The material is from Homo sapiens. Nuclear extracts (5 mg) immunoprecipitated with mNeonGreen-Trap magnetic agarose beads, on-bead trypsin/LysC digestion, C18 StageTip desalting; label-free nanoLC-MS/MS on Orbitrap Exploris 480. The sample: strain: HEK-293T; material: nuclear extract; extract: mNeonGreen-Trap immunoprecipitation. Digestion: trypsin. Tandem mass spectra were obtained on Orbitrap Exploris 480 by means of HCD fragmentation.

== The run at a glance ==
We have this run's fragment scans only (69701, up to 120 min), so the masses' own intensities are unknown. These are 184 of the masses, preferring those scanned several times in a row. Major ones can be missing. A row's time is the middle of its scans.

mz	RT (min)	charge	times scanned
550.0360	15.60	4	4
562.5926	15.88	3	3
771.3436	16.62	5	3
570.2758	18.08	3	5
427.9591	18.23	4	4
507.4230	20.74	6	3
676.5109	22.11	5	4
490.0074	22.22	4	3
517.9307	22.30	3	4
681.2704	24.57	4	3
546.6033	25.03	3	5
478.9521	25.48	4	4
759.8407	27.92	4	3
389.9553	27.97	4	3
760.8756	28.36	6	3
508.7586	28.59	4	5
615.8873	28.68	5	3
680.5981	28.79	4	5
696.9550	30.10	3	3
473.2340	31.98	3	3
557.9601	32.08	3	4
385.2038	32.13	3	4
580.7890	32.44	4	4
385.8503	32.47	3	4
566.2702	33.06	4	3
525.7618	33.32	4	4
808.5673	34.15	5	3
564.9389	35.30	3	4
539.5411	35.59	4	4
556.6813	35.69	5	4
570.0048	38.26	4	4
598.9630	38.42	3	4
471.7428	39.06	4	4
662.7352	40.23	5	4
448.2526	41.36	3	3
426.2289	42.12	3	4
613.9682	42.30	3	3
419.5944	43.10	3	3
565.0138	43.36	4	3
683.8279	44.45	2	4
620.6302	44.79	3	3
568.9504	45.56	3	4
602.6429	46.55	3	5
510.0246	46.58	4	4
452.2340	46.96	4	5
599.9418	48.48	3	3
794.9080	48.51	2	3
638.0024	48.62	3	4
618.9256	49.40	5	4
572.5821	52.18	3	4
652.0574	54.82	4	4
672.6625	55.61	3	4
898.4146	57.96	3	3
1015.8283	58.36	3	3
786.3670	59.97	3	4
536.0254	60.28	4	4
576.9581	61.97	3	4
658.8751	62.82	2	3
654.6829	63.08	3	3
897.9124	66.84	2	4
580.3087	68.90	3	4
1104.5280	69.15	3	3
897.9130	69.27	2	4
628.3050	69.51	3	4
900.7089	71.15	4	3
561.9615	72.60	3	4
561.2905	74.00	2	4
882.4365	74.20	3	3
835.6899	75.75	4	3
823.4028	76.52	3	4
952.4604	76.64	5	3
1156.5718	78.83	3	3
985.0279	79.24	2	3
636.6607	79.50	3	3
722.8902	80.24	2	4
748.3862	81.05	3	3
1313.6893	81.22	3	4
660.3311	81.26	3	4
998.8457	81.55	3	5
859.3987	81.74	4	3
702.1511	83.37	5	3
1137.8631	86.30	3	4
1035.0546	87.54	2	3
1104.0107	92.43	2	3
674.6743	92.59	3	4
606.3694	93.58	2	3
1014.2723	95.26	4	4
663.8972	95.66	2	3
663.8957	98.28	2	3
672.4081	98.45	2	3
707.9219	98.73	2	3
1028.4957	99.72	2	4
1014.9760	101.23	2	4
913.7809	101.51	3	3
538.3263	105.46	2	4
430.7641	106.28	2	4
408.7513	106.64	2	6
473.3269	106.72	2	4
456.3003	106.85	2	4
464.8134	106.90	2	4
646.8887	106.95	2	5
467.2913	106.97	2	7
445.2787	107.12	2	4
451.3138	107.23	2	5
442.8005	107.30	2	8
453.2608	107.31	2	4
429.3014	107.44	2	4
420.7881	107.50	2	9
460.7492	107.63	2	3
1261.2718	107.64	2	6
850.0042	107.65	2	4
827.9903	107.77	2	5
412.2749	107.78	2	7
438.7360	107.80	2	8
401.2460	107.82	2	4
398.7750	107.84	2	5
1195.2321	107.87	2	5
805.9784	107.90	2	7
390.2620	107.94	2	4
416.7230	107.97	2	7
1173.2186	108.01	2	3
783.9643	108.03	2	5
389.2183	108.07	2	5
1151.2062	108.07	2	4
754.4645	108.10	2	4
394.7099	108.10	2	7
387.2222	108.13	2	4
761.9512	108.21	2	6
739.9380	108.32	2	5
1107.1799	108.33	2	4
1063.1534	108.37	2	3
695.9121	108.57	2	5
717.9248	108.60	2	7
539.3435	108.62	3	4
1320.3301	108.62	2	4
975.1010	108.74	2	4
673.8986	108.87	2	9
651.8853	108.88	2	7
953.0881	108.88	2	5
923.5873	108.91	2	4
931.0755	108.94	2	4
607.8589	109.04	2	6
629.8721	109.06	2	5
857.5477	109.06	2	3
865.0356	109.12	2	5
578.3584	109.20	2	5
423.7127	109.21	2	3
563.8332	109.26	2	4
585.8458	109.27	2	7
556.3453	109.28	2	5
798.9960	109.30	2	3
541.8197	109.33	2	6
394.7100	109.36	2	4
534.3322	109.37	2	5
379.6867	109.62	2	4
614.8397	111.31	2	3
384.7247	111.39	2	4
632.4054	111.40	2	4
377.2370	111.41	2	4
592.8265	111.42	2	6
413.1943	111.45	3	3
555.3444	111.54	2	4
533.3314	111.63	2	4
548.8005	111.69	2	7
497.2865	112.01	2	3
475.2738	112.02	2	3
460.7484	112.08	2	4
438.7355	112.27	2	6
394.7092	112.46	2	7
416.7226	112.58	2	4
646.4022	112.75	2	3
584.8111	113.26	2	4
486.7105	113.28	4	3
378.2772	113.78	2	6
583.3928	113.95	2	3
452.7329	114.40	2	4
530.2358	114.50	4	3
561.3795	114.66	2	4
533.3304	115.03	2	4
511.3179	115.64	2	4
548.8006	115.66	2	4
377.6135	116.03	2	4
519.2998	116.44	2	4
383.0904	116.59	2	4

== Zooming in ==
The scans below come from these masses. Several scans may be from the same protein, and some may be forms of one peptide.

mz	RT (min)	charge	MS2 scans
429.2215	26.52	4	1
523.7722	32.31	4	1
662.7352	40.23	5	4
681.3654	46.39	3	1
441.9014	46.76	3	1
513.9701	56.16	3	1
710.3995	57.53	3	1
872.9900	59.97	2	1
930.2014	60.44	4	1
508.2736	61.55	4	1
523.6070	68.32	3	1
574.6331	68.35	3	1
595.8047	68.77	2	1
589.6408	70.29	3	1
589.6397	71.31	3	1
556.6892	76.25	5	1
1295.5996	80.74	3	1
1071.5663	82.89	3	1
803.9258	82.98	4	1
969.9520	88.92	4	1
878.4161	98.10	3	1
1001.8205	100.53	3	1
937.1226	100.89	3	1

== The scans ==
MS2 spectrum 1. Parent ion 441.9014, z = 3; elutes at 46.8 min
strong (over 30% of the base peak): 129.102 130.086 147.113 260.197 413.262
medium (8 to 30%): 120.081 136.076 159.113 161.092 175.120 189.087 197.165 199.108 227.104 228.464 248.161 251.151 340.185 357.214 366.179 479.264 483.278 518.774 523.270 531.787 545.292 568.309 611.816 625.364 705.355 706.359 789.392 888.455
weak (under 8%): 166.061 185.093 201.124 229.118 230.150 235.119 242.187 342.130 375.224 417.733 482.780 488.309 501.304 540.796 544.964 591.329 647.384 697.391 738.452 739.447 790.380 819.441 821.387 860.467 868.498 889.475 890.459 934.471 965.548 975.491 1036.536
Possible identities:
1. TSVFDRLGAETK, probability 0.99
Annotation: imm F (120.081); y1-H2O (129.102); y1-NH3 (130.086); y1 (147.113); a2 (161.092); b2 (189.087); y2-H2O (230.150); y2 (248.161); y9²⁺ (518.774); y10²⁺ (568.309); b6 (706.359); b7 (819.441); y8 (889.475); y9 (1036.536)
Probable second peptide in the scan: KLDPELHLDIK (3+), giving b2 (242.187); y2 (260.197); b3 (357.214); y3 (375.224); y4 (488.309); y5 (625.364); y6 (738.452)

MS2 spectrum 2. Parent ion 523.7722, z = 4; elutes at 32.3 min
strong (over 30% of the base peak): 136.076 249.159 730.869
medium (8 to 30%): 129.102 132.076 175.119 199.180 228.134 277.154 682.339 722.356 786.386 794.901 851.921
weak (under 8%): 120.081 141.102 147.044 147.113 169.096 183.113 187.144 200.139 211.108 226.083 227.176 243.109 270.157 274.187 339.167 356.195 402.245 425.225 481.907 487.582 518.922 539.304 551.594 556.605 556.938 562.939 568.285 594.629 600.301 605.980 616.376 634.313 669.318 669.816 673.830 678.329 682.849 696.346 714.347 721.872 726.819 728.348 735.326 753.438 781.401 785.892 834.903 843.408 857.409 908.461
Possible identities:
1. YLLNQPPREAENQHQVR, probability 0.99
Annotation: imm Y (136.076); y1 (175.119); int LL-CO (199.180); int LN-CO (200.139); int LL (227.176); int LN (228.134); int NQ (243.109); a2 (249.159); y4²⁺ (270.157); y2 (274.187); b2 (277.154); int LNQ (356.195); y3 (402.245); y12³⁺ (487.582); y4 (539.304); y14³⁺ (568.285); y15³⁺ (605.980); y11-NH3²⁺ (673.830); y11²⁺ (682.339); y12-H2O²⁺ (721.872); y12-NH3²⁺ (722.356); y12²⁺ (730.869); y6 (781.401); y13-H2O²⁺ (785.892); y13-NH3²⁺ (786.386); y13²⁺ (794.901); y14-NH3²⁺ (843.408); y14²⁺ (851.921); y15²⁺ (908.461)

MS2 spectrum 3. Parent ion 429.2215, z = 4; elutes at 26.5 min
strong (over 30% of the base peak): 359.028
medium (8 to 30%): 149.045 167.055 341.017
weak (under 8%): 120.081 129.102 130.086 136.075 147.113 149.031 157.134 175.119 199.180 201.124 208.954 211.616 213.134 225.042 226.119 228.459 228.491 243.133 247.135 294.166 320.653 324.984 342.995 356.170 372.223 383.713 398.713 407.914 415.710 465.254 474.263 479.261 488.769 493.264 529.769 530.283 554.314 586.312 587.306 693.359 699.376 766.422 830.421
Possible identities:
1. RHQAM(ox)AIAYFHPQK, probability 0.90
Annotation: imm F (120.081); y1-H2O (129.102); y1-NH3 (130.086); imm Y (136.075); y1 (147.113); b3²⁺ (211.616); b4²⁺ (247.135); b2 (294.166); b5²⁺ (320.653); b6²⁺ (356.170); y3 (372.223); b4 (493.264); b9²⁺ (529.769)

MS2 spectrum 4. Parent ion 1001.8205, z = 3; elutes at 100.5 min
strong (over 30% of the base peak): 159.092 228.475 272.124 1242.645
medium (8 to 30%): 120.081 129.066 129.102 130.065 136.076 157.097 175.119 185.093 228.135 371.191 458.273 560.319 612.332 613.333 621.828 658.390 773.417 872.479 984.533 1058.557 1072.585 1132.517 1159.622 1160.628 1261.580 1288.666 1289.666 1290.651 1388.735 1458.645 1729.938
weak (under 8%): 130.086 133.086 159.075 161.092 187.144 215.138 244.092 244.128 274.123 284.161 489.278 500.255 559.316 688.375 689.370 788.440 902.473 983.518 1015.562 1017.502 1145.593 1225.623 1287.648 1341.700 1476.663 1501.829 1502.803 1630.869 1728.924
Possible identities:
1. SPVFTQLEDDEQSWVPSWVDVTPVSR, probability 0.99
Annotation: imm F (120.081); a2 (157.097); imm W (159.092); y1 (175.119); b2 (185.093); b3 (284.161); int QLE (371.191); y4 (458.273); y5 (559.316); y11²⁺ (621.828); y6 (658.390); b7 (773.417); y8 (872.479); b8 (902.473); b9 (1017.502); y9 (1058.557); b10 (1132.517); y10 (1145.593); y11-NH3 (1225.623); y11 (1242.645); b11 (1261.580); y12 (1341.700); b13-H2O (1458.645); b13 (1476.663)

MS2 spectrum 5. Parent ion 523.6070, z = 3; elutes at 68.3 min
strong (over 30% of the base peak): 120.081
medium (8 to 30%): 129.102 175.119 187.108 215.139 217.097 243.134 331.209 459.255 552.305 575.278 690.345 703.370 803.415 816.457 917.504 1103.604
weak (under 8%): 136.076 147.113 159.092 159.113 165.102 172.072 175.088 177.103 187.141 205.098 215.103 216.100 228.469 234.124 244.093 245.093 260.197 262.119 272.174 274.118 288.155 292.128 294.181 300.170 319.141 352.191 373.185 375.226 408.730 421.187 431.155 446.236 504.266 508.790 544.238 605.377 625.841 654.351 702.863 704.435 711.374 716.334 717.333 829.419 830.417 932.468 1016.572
Possible identities:
1. FNGFSVTLKEDGVR, probability 0.99
Annotation: imm F (120.081); int SV-CO (159.113); int NG (172.072); y1 (175.119); int GF-CO (177.103); int SV (187.108); int GF (205.098); int TL (215.139); a2 (234.124); b2-NH3 (245.093); b2 (262.119); int GFS-H2O (274.118); int SVT (288.155); int GFS (292.128); b3 (319.141); y3 (331.209); y6²⁺ (352.191); y7²⁺ (408.730); y4 (446.236); y8²⁺ (459.255); y9²⁺ (508.790); y10²⁺ (552.305); y5 (575.278); y11²⁺ (625.841); y12²⁺ (654.351); y13-NH3²⁺ (702.863); y6 (703.370); y13²⁺ (711.374); y7 (816.457); y8 (917.504); y9 (1016.572); y10 (1103.604)

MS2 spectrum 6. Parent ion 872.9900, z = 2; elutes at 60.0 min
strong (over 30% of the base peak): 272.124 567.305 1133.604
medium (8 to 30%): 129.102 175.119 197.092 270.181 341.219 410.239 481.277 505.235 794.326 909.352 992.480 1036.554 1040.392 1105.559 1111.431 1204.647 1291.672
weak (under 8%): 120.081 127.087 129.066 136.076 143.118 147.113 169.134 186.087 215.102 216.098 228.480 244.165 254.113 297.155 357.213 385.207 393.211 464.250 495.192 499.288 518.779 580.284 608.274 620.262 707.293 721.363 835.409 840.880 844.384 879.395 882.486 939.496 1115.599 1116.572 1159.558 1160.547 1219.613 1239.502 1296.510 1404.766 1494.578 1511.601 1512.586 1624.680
Possible identities:
1. GVLALSAPPGPATAGAAAPR, probability 0.90
Annotation: int AG (129.066); a2 (129.102); y1 (175.119); b3 (270.181); b4 (341.219); y12²⁺ (518.779); y13²⁺ (567.305); y10 (882.486); y11 (939.496); y12 (1036.554); y13-H2O (1115.599); y13-NH3 (1116.572); y13 (1133.604); y14 (1204.647); y15 (1291.672); y16 (1404.766)

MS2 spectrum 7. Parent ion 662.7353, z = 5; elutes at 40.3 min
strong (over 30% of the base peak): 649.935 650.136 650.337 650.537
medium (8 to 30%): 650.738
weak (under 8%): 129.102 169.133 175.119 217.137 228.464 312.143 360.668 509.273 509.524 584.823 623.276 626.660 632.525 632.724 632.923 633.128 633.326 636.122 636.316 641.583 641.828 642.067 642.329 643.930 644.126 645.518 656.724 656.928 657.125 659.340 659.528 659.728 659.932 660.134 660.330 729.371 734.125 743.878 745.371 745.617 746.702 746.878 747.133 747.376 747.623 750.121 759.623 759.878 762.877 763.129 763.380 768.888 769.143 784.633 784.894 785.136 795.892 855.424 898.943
Possible identities: unassigned

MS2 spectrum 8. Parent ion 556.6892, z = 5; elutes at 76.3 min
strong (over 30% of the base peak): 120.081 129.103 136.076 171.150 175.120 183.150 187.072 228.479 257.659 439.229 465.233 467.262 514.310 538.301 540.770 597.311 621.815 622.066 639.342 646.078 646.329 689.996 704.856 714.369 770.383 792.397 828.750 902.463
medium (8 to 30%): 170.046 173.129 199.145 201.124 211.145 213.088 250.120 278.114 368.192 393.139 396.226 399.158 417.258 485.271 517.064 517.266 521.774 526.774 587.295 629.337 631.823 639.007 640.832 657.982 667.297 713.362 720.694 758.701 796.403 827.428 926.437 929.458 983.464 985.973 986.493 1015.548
Possible identities:
1. VVPPLDEDGRSLLSQMLHYDPNKR, probability 0.99
Annotation: imm Y (136.076); a2 (171.150); y1 (175.120); b2 (199.145); y4²⁺ (257.659); y3 (417.258); y7²⁺ (465.233); y4 (514.310); y22⁵⁺ (517.064); y22⁵⁺+i (517.266); y8²⁺ (521.774); y9²⁺ (587.295); y5 (629.337); y16³⁺ (639.007); y16³⁺+i (639.342); int PPLDED (667.297); y19³⁺ (758.701); y6 (792.397); y20³⁺ (796.403); y21³⁺ (828.750); y7 (929.458)

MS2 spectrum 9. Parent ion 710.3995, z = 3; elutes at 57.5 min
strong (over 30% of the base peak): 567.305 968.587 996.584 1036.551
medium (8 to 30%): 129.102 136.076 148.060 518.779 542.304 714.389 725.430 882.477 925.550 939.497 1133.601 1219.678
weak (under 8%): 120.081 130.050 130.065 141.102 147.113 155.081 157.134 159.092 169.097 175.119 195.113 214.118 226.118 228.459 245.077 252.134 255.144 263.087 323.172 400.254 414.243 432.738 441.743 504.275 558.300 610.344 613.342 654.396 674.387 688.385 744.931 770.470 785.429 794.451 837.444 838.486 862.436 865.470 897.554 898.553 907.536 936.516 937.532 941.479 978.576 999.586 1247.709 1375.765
Against scan 6, the neutral mass is about 384.21 Da heavier. Recurring here: scan 6's y1, y10, y11, y12, y12²⁺, y13 and y13²⁺. Moved by the same mass: scan 6's b3 to 654.396 (b6 here), b4 to 725.430 (b7 here).
Possible identities:
1. LDRGVLALSAPPGPATAGAAAPR, probability 0.99
Annotation: int AP-CO (141.102); int PG (155.081); int AP (169.097); y1 (175.119); int PP (195.113); int AAA (214.118); int GPA (226.118); int PPG (252.134); y2-NH3 (255.144); int APPG (323.172); y4 (414.243); y10-H2O²⁺ (432.738); y10²⁺ (441.743); y12²⁺ (518.779); y6 (542.304); y13-H2O²⁺ (558.300); y13²⁺ (567.305); y7 (613.342); b6 (654.396); y8 (714.389); b7 (725.430); y9 (785.429); b17²⁺ (794.451); y10 (882.477); a9 (897.554); b9-H2O (907.536); b9 (925.550); y11 (939.497); a10 (968.587); b10-H2O (978.576); b10 (996.584); y12 (1036.551); y13 (1133.601); b13 (1247.709)

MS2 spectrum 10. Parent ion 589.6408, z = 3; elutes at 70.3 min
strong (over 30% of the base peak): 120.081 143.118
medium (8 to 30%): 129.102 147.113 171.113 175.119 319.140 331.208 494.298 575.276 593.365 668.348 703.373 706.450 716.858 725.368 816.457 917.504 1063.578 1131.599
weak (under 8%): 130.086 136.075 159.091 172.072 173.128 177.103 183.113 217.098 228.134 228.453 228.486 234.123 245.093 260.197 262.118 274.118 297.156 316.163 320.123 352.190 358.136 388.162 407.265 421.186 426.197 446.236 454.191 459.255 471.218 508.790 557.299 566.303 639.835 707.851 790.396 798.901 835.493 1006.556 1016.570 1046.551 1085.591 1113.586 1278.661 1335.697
Against scan 5, the neutral mass is about 198.10 Da heavier. The peaks in common include that scan's y5, y6, y6²⁺, y7, y8, y8²⁺, y9 and y9²⁺.
Possible identities:
1. GIFNGFS(fo)VTLKEDGVR, probability 0.90
Annotation: imm F (120.081); a2 (143.118); b2 (171.113); int NG (172.072); y1 (175.119); int FN-CO (234.123); int FN (262.118); int FNG (319.140); int GFS(fo) (320.123); y3 (331.208); y6²⁺ (352.190); y4 (446.236); y8²⁺ (459.255); y9²⁺ (508.790); y10-H2O²⁺ (557.299); y10²⁺ (566.303); y5 (575.276); y11²⁺ (639.835); y12²⁺ (668.348); y6 (703.373); y13-NH3²⁺ (716.858); y13²⁺ (725.368); y14-NH3²⁺ (790.396); y14²⁺ (798.901); y7 (816.457); y8 (917.504); y9 (1016.570); y10-H2O (1113.586); y10 (1131.599); y11 (1278.661); y12 (1335.697)

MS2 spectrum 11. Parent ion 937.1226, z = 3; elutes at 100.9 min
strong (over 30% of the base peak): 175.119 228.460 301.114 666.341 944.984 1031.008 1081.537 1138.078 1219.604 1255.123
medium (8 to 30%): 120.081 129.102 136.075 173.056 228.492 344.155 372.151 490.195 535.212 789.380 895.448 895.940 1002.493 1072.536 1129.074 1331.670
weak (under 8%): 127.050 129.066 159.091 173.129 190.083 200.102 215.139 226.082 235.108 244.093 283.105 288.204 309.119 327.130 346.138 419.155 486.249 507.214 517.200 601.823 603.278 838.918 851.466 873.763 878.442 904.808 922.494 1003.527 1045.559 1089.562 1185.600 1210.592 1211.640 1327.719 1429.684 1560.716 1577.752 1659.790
Possible identities:
1. GDQAYLTGDVLVMDELGYLYFRDR, probability 0.99
Annotation: imm F (120.081); imm Y (136.075); b2 (173.056); y1 (175.119); int QA (200.102); int LT (215.139); int AY (235.108); int DQ (244.093); b3-H2O (283.105); b3 (301.114); a4 (344.155); b4 (372.151); b5-H2O (517.200); b5 (535.212); y9²⁺ (601.823); y10²⁺ (666.341); y12²⁺ (789.380); y13²⁺ (838.918); y14²⁺ (895.448); y15²⁺ (944.984); y16²⁺ (1002.493); y17²⁺ (1031.008); y8-NH3 (1072.536); y18²⁺ (1081.537); y8 (1089.562); y19-H2O²⁺ (1129.074); y19²⁺ (1138.078); y9-NH3 (1185.600); y20-H2O²⁺ (1210.592); y20²⁺ (1219.604); y21²⁺ (1255.123); y10 (1331.670); y11-NH3 (1429.684); y12-NH3 (1560.716); y12 (1577.752); y13-NH3 (1659.790)

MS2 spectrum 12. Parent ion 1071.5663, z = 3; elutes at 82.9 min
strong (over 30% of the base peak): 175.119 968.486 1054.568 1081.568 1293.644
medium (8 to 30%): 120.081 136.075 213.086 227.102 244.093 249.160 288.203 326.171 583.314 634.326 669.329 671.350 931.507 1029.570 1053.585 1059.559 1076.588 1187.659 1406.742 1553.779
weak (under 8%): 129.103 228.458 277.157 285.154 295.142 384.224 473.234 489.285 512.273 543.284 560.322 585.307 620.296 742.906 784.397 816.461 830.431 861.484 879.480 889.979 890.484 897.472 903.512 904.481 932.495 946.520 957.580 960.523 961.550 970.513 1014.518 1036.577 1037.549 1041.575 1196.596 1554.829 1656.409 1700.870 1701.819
Possible identities:
1. YLNSRPSIQKPEVFFLPDLPTTPYFSR, probability 0.99
Annotation: imm F (120.081); imm Y (136.075); y1 (175.119); int PD (213.086); int PE (227.102); a2 (249.160); b2 (277.157); int FF (295.142); y5-H2O²⁺ (326.171); b5 (634.326); y5 (669.329); b14²⁺ (830.431); b8 (931.507); b16²⁺ (960.523); y8 (968.486); b9 (1059.559); y9 (1081.568); b10 (1187.659); y10 (1196.596); y11 (1293.644); y12 (1406.742); y13 (1553.779); y14 (1700.870)

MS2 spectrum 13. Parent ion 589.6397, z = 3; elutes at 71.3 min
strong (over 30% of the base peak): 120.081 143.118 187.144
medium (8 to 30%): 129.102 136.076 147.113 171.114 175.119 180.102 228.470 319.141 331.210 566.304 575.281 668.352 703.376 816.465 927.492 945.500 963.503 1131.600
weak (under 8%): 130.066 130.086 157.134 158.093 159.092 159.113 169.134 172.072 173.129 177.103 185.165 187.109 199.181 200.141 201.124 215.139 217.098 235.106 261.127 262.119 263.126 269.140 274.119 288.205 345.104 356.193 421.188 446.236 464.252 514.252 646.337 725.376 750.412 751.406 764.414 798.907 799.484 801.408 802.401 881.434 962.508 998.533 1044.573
Same precursor as scan 10. A modification may sit on another residue here, which would move the fragments between the two sites. Recurring here: scan 10's y5, y6, y7, y10, y10²⁺, y12²⁺, y13²⁺ and y14²⁺.
Possible identities:
1. GIFNGFSVT(fo)LKEDGVR, probability 0.90
Annotation: imm F (120.081); a2 (143.118); y1-NH3 (158.093); int SV-CO (159.113); b2 (171.114); int NG (172.072); y1 (175.119); int SV (187.109); int FS-H2O (217.098); int FS (235.106); int FN (262.119); int FNG (319.141); y3 (331.210); y4 (446.236); y8-H2O²⁺ (464.252); y10²⁺ (566.304); y5 (575.281); y12²⁺ (668.352); y6 (703.376); y13²⁺ (725.376); y14²⁺ (798.907); y7 (816.465); y8-H2O (927.492); y8 (945.500); y9 (1044.573); y10 (1131.600)

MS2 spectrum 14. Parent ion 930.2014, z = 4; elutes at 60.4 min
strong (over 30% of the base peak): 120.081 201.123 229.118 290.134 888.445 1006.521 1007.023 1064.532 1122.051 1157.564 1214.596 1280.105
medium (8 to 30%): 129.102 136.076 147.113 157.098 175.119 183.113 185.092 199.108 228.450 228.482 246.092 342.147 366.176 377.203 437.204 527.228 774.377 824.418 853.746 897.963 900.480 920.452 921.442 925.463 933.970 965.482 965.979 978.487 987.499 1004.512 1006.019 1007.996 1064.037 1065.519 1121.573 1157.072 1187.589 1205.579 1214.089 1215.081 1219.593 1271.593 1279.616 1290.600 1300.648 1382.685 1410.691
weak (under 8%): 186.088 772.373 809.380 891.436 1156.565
Possible identities:
1. VEHPNGTGVLGPHSPPAQPTPGPPDNTLQETGTFPSS, probability 0.90
Annotation: imm F (120.081); a2 (201.123); b2 (229.118); y3 (290.134); b3 (366.176); y4 (437.204); b17²⁺ (824.418); b18²⁺ (888.445); b9 (891.436); b20-H2O²⁺ (978.487); b20²⁺ (987.499); b10 (1004.512); b22²⁺ (1064.532); y25-H2O²⁺ (1271.593); b14 (1382.685)

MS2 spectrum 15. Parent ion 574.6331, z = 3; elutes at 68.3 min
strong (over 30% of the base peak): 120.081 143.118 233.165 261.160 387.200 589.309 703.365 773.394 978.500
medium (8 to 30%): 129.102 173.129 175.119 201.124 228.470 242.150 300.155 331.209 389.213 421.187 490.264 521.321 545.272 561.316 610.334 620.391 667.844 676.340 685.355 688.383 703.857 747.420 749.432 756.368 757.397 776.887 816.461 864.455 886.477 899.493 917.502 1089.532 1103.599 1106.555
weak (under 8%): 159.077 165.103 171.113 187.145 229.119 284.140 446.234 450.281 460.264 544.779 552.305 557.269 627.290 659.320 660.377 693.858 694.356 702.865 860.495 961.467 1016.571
Against scan 13, this peptide measures about 45.02 Da lighter. The peaks in common include that scan's b2, y1, y3, y4, y6 and y7. Shifted by that mass, divided by the ion's charge: scan 13's y13²⁺ to 702.865.
Possible identities:
1. GIFN(-nh3)GFSVTLKEDGVR, probability 0.70
Annotation: imm F (120.081); a2 (143.118); b2 (171.113); y1 (175.119); y3 (331.209); y4 (446.234); y10²⁺ (552.305); y5-H2O (557.269); y6-H2O (685.355); y13-H2O²⁺ (693.858); y13-H2O²⁺+i (694.356); y13²⁺ (702.865); y6 (703.365); y7 (816.461); y8-H2O (899.493); y8 (917.502); y9 (1016.571); y10 (1103.599)

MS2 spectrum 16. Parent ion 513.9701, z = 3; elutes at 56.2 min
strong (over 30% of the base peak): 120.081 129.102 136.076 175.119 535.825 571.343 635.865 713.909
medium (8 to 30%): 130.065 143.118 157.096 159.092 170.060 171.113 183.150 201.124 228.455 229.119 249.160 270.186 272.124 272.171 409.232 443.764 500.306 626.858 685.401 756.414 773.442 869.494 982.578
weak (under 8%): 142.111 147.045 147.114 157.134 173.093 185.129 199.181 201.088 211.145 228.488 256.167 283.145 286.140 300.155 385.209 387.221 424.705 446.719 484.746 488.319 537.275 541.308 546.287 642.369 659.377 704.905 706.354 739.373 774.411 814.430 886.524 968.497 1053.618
Possible identities:
1. LGVEAALINTNLRR, probability 0.99
Annotation: int GV-CO (129.102); a2 (143.118); int GV (157.096); int AL-CO (157.134); b2 (171.113); int EA-CO (173.093); y1 (175.119); int AL (185.129); int EA (201.088); int VE-CO (201.124); int VE (229.119); int AAL (256.167); int EAA (272.124); int GVE (286.140); int VEA (300.155); int EAAL (385.209); y6²⁺ (387.221); y7²⁺ (443.764); y8²⁺ (500.306); y9²⁺ (535.825); y10²⁺ (571.343); y11-H2O²⁺ (626.858); y11²⁺ (635.865); y5-NH3 (642.369); y12²⁺ (685.401); y13-H2O²⁺ (704.905); y13²⁺ (713.909); y6-NH3 (756.414); y6 (773.442); y7-NH3 (869.494); y7 (886.524); y8-NH3 (982.578); y9-NH3 (1053.618)

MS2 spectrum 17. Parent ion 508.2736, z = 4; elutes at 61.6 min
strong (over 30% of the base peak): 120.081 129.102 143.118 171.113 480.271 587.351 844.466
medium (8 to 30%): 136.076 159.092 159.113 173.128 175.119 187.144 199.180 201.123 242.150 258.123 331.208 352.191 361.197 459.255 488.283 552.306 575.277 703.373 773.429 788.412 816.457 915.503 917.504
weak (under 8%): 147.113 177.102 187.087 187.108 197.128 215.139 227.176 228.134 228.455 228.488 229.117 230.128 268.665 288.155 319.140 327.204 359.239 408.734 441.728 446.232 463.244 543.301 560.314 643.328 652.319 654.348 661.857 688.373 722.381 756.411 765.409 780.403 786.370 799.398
Relative to scan 5, this peptide measures about 461.27 Da heavier. Shared peaks include that scan's y6, y6²⁺, y7, y7²⁺, y8, y8²⁺, y10²⁺ and y12²⁺. Shifted by that mass: that scan's b3 to 780.403 (b7 here).
Possible identities:
1. YKGIFNGFSVTLKEDGVR, probability 0.99
Annotation: imm F (120.081); imm Y (136.076); y1 (175.119); int SVT (288.155); int FNG (319.140); y3 (331.208); y6²⁺ (352.191); y7²⁺ (408.734); y4 (446.232); y8²⁺ (459.255); y10-H2O²⁺ (543.301); y10²⁺ (552.306); y5 (575.277); y12²⁺ (654.348); y6 (703.373); b7 (780.403); y7 (816.457); y8 (917.504)
Probable second peptide in the scan: VAAWVEALR (2+), giving b2 (171.113); b3 (242.150); y3 (359.239); y4 (488.283); y5 (587.351); y6 (773.429); y7 (844.466); y8 (915.503)

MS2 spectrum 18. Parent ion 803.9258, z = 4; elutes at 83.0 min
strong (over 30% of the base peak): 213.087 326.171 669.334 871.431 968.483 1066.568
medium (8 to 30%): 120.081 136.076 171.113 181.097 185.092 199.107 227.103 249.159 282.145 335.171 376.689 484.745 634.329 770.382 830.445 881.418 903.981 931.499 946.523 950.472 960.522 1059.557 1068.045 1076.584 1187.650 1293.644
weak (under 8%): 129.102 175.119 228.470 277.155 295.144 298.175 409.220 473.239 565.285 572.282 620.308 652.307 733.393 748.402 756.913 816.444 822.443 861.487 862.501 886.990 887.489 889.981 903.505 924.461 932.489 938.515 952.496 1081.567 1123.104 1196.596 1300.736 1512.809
The same neutral mass as scan 12, at another charge and at about the same time. The peaks in common include that scan's b14²⁺, b16²⁺, y1, y5, y8, y9, y10 and y11.
Possible identities:
1. YLNSRPSIQKPEVFFLPDLPTTPYFSR, probability 0.99
Annotation: imm F (120.081); imm Y (136.076); int PT-CO (171.113); y1 (175.119); int PT-H2O (181.097); int PS (185.092); int PT (199.107); int PD (213.087); int PE (227.103); a2 (249.159); b2 (277.155); int FF (295.144); int PSI (298.175); int PEV (326.171); y5²⁺ (335.171); y6-H2O²⁺ (376.689); y3 (409.220); int PEVF (473.239); y8²⁺ (484.745); y4 (572.282); int PEVFF (620.308); b5 (634.329); y5-NH3 (652.307); y5 (669.334); int PEVFFL (733.393); b13-NH3²⁺ (748.402); b13²⁺ (756.913); y6 (770.382); b14²⁺ (830.445); y7 (871.431); a8 (903.505); b15²⁺ (903.981); b8 (931.499); y8-H2O (950.472); b16²⁺ (960.522); y8 (968.483); b9 (1059.557); b18²⁺ (1066.568); y9 (1081.567); b19²⁺ (1123.104); b10 (1187.650); y10 (1196.596); y11 (1293.644); b13 (1512.809)

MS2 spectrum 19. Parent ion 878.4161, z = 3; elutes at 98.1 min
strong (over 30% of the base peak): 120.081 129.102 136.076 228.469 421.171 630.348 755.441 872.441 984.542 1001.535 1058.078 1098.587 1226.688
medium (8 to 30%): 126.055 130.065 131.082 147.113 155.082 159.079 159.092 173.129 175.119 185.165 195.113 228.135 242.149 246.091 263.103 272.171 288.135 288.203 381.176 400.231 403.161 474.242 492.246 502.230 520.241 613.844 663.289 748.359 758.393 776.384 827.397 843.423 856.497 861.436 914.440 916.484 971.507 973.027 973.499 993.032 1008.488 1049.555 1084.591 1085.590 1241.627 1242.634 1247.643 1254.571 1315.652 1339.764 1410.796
Possible identities:
1. MNSTPSGEWFTFYLVNQGVCVPR with an M+1 precursor, probability 0.90
Annotation: imm F (120.081); imm Y (136.076); imm W (159.092); y1 (175.119); b2 (246.091); y2 (272.171); y4 (474.242); y6 (630.348); y7 (758.393); y8 (872.441); y9 (971.507); y10 (1084.591); y10+i (1085.590); y11 (1247.643)

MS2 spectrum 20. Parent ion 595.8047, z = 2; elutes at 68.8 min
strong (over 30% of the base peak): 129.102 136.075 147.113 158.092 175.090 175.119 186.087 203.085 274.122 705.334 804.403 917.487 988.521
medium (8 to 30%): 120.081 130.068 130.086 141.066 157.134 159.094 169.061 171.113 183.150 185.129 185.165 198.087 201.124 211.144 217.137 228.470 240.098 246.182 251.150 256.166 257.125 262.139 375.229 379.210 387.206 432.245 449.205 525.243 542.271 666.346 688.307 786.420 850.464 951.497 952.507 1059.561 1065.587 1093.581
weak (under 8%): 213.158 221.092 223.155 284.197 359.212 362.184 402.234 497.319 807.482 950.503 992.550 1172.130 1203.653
Possible identities:
1. MAALVYYGFR, probability 0.99
Annotation: imm F (120.081); imm Y (136.075); int AL-CO (157.134); y1-NH3 (158.092); y1-NH3+i (159.094); a2 (175.090); y1 (175.119); int AL (185.129); int LV-CO (185.165); b2 (203.085); int LV (213.158); int YG (221.092); int AAL (256.166); b3 (274.122); int ALV (284.197); a4 (359.212); y3-NH3 (362.184); y3 (379.210); b4 (387.206); y4-NH3 (525.243); y4 (542.271); y5-NH3 (688.307); y5 (705.334); y6 (804.403); y7 (917.487); y8 (988.521); y9 (1059.561)

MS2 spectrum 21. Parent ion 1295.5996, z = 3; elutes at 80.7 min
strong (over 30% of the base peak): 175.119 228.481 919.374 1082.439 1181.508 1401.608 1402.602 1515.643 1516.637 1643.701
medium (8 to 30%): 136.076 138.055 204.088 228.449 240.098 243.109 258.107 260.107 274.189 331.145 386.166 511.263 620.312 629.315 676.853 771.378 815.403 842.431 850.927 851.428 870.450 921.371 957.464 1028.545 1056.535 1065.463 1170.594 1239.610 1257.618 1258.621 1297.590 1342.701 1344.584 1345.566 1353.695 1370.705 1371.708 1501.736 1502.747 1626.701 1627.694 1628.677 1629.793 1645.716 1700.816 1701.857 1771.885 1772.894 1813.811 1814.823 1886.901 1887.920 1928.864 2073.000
Possible identities:
1. EQPRPYVSVNSLMQAADANGLQNGYVYCQS(-h2o)P(ox)ECVR, probability 0.40
Annotation: imm Y (136.076); y1 (175.119); b2-H2O (240.098); int QN (243.109); b2 (258.107); int MQ (260.107); y2 (274.189); int MQA (331.145); int QAAD (386.166); b4 (511.263); b11-H2O²⁺ (620.312); b11²⁺ (629.315); b12-H2O²⁺ (676.853); b6 (771.378); b14²⁺ (815.403); b15²⁺ (850.927); b15²⁺+i (851.428); b7 (870.450); y8 (919.374); b8 (957.464); b9 (1056.535); y9 (1082.439); b10 (1170.594); y10 (1181.508); b11-H2O (1239.610); b11 (1257.618); b11+i (1258.621); y11 (1344.584); b12-NH3 (1353.695); b12 (1370.705); b12+i (1371.708); y12 (1401.608); y12+i (1402.602); b13 (1501.736); b13+i (1502.747); y13 (1515.643); y13+i (1516.637); b14 (1629.793); y14 (1643.701); b15 (1700.816); b16 (1771.885); b16+i (1772.894); y16 (1813.811); y16+i (1814.823); b17 (1886.901); b17+i (1887.920)

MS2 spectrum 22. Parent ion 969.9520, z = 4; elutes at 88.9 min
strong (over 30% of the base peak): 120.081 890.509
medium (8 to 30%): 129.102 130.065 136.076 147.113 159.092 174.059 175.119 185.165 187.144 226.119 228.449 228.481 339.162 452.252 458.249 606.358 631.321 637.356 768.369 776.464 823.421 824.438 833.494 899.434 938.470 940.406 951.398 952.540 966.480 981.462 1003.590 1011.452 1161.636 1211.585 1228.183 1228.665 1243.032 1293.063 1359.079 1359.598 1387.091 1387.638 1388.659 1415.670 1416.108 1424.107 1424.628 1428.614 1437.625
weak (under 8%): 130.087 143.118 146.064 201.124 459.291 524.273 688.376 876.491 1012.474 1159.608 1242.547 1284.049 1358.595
Possible identities:
1. (ac)-MEEYAREPCPWRIVDDCGGAFTM(ox)GTIGGGIFQAIK, probability 0.85
2. (ac)-M(ox)EEYAREPCPWRIVDDCGGAFTMGTIGGGIFQAIK, probability 0.05
Annotation under the best match: imm F (120.081); y1-H2O (129.102); y1-NH3 (130.087); imm Y (136.076); a1 (146.064); y1 (147.113); imm W (159.092); b1 (174.059); y4 (459.291); y5 (606.358); y7 (776.464); y8 (833.494); y9 (890.509); b7 (951.398); y10 (1003.590); b23²⁺ (1358.595); b24²⁺ (1387.091); b25-H2O²⁺ (1428.614); b25²⁺ (1437.625)

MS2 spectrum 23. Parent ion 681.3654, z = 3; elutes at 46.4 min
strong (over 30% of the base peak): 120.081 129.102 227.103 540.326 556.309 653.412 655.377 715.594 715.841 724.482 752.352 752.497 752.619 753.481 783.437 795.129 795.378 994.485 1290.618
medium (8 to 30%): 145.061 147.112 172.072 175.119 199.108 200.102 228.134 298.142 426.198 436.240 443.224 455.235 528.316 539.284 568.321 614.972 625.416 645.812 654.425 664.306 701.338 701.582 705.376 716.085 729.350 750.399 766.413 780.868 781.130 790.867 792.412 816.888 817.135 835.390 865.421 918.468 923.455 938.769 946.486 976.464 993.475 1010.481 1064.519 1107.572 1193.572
Possible identities:
1. RLGAAALVPEAQDSQVTSTK, probability 0.99
Annotation: y1-H2O (129.102); y1 (147.112); y4 (436.240); b6 (540.326); a7 (625.416); y12²⁺ (645.812); b7 (653.412); y7 (750.399); y8 (865.421); y9-NH3 (976.464); y9 (993.475); y10 (1064.519); y11 (1193.572); y12 (1290.618)
Probable second peptide in the scan: KENALVQMADGNQAQLAM(ox)SHLNGHK (4+), giving b4 (443.224); y4 (455.235); b5 (556.309); y5 (568.321); b6 (655.377); y6 (705.376); b7 (783.437); y7 (792.412); y9 (1010.481)

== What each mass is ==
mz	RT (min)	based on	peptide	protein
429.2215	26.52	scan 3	RHQAM(ox)AIAYFHPQK	TRMT2A
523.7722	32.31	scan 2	YLLNQPPREAENQHQVR	SLC27A4
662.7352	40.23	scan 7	not assigned	-
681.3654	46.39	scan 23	RLGAAALVPEAQDSQVTSTK	C19orf47
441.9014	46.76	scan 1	TSVFDRLGAETK	C19orf47
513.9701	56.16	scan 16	LGVEAALINTNLRR	SLC27A4
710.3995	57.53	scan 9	LDRGVLALSAPPGPATAGAAAPR	ZXDC
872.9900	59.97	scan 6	GVLALSAPPGPATAGAAAPR	ZXDC
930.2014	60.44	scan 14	VEHPNGTGVLGPHSPPAQPTPGPPDNTLQETGTFPSS	TRMT2A
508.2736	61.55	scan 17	YKGIFNGFSVTLKEDGVR	SLC25A3
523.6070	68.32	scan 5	FNGFSVTLKEDGVR	SLC25A3
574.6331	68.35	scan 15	GIFN(-nh3)GFSVTLKEDGVR (uncertain)	SLC25A3, if the peptide is right
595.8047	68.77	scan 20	MAALVYYGFR	SLC27A4
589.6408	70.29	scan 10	GIFNGFS(fo)VTLKEDGVR	SLC25A3
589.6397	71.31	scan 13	GIFNGFSVT(fo)LKEDGVR	SLC25A3
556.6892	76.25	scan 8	VVPPLDEDGRSLLSQMLHYDPNKR	CDK2
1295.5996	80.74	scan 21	EQPRPYVSVNSLMQAADANGLQNGYVYCQS(-h2o)P(ox)ECVR (only a guess)	ASPHD2, if the peptide is right
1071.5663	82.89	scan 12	YLNSRPSIQKPEVFFLPDLPTTPYFSR	ASPHD2
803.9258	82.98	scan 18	YLNSRPSIQKPEVFFLPDLPTTPYFSR	ASPHD2
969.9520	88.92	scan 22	(ac)-MEEYAREPCPWRIVDDCGGAFTM(ox)GTIGGGIFQAIK (site uncertain)	TIMM17A
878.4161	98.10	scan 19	MNSTPSGEWFTFYLVNQGVCVPR with an M+1 precursor	ASPHD2
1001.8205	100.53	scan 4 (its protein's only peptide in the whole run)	SPVFTQLEDDEQSWVPSWVDVTPVSR	ZNF584 (rests on one peptide)
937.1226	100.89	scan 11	GDQAYLTGDVLVMDELGYLYFRDR	SLC27A4

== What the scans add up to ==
- Scans 1 and 23: 2 peptides of Uncharacterized protein C19orf47 (C19orf47, Q8N9M1). These scans cover residues 239-250 and 355-374 of its 422 residues.
- Scans 2, 11, 16 and 20: 4 peptides of Long-chain fatty acid transport protein 4 (SLC27A4, Q6P1M0). These scans cover residues 149-162, 266-275, 340-356 and 481-504 of its 643 residues.
- Scans 3 and 14: 2 peptides of tRNA (uracil-5-)-methyltransferase homolog A (TRMT2A, Q8IZ69). These scans cover residues 323-336 and 589-625 of its 625 residues.
- Scans 5, 10, 13 and 17: 3 peptides of Solute carrier family 25 member 3 (SLC25A3, Q00325). These scans cover residues 100-117 of its 362 residues. Scan 15 may belong here too.
- Scans 6 and 9: 2 peptides of Zinc finger protein ZXDC (ZXDC, Q2QGD7). These scans cover residues 140-162 of its 858 residues.
- Scans 12, 18 and 19: 2 peptides of Aspartate beta-hydroxylase domain-containing protein 2 (ASPHD2, Q6ICH7). These scans cover residues 155-181 and 220-242 of its 369 residues. Scan 21 may belong here too.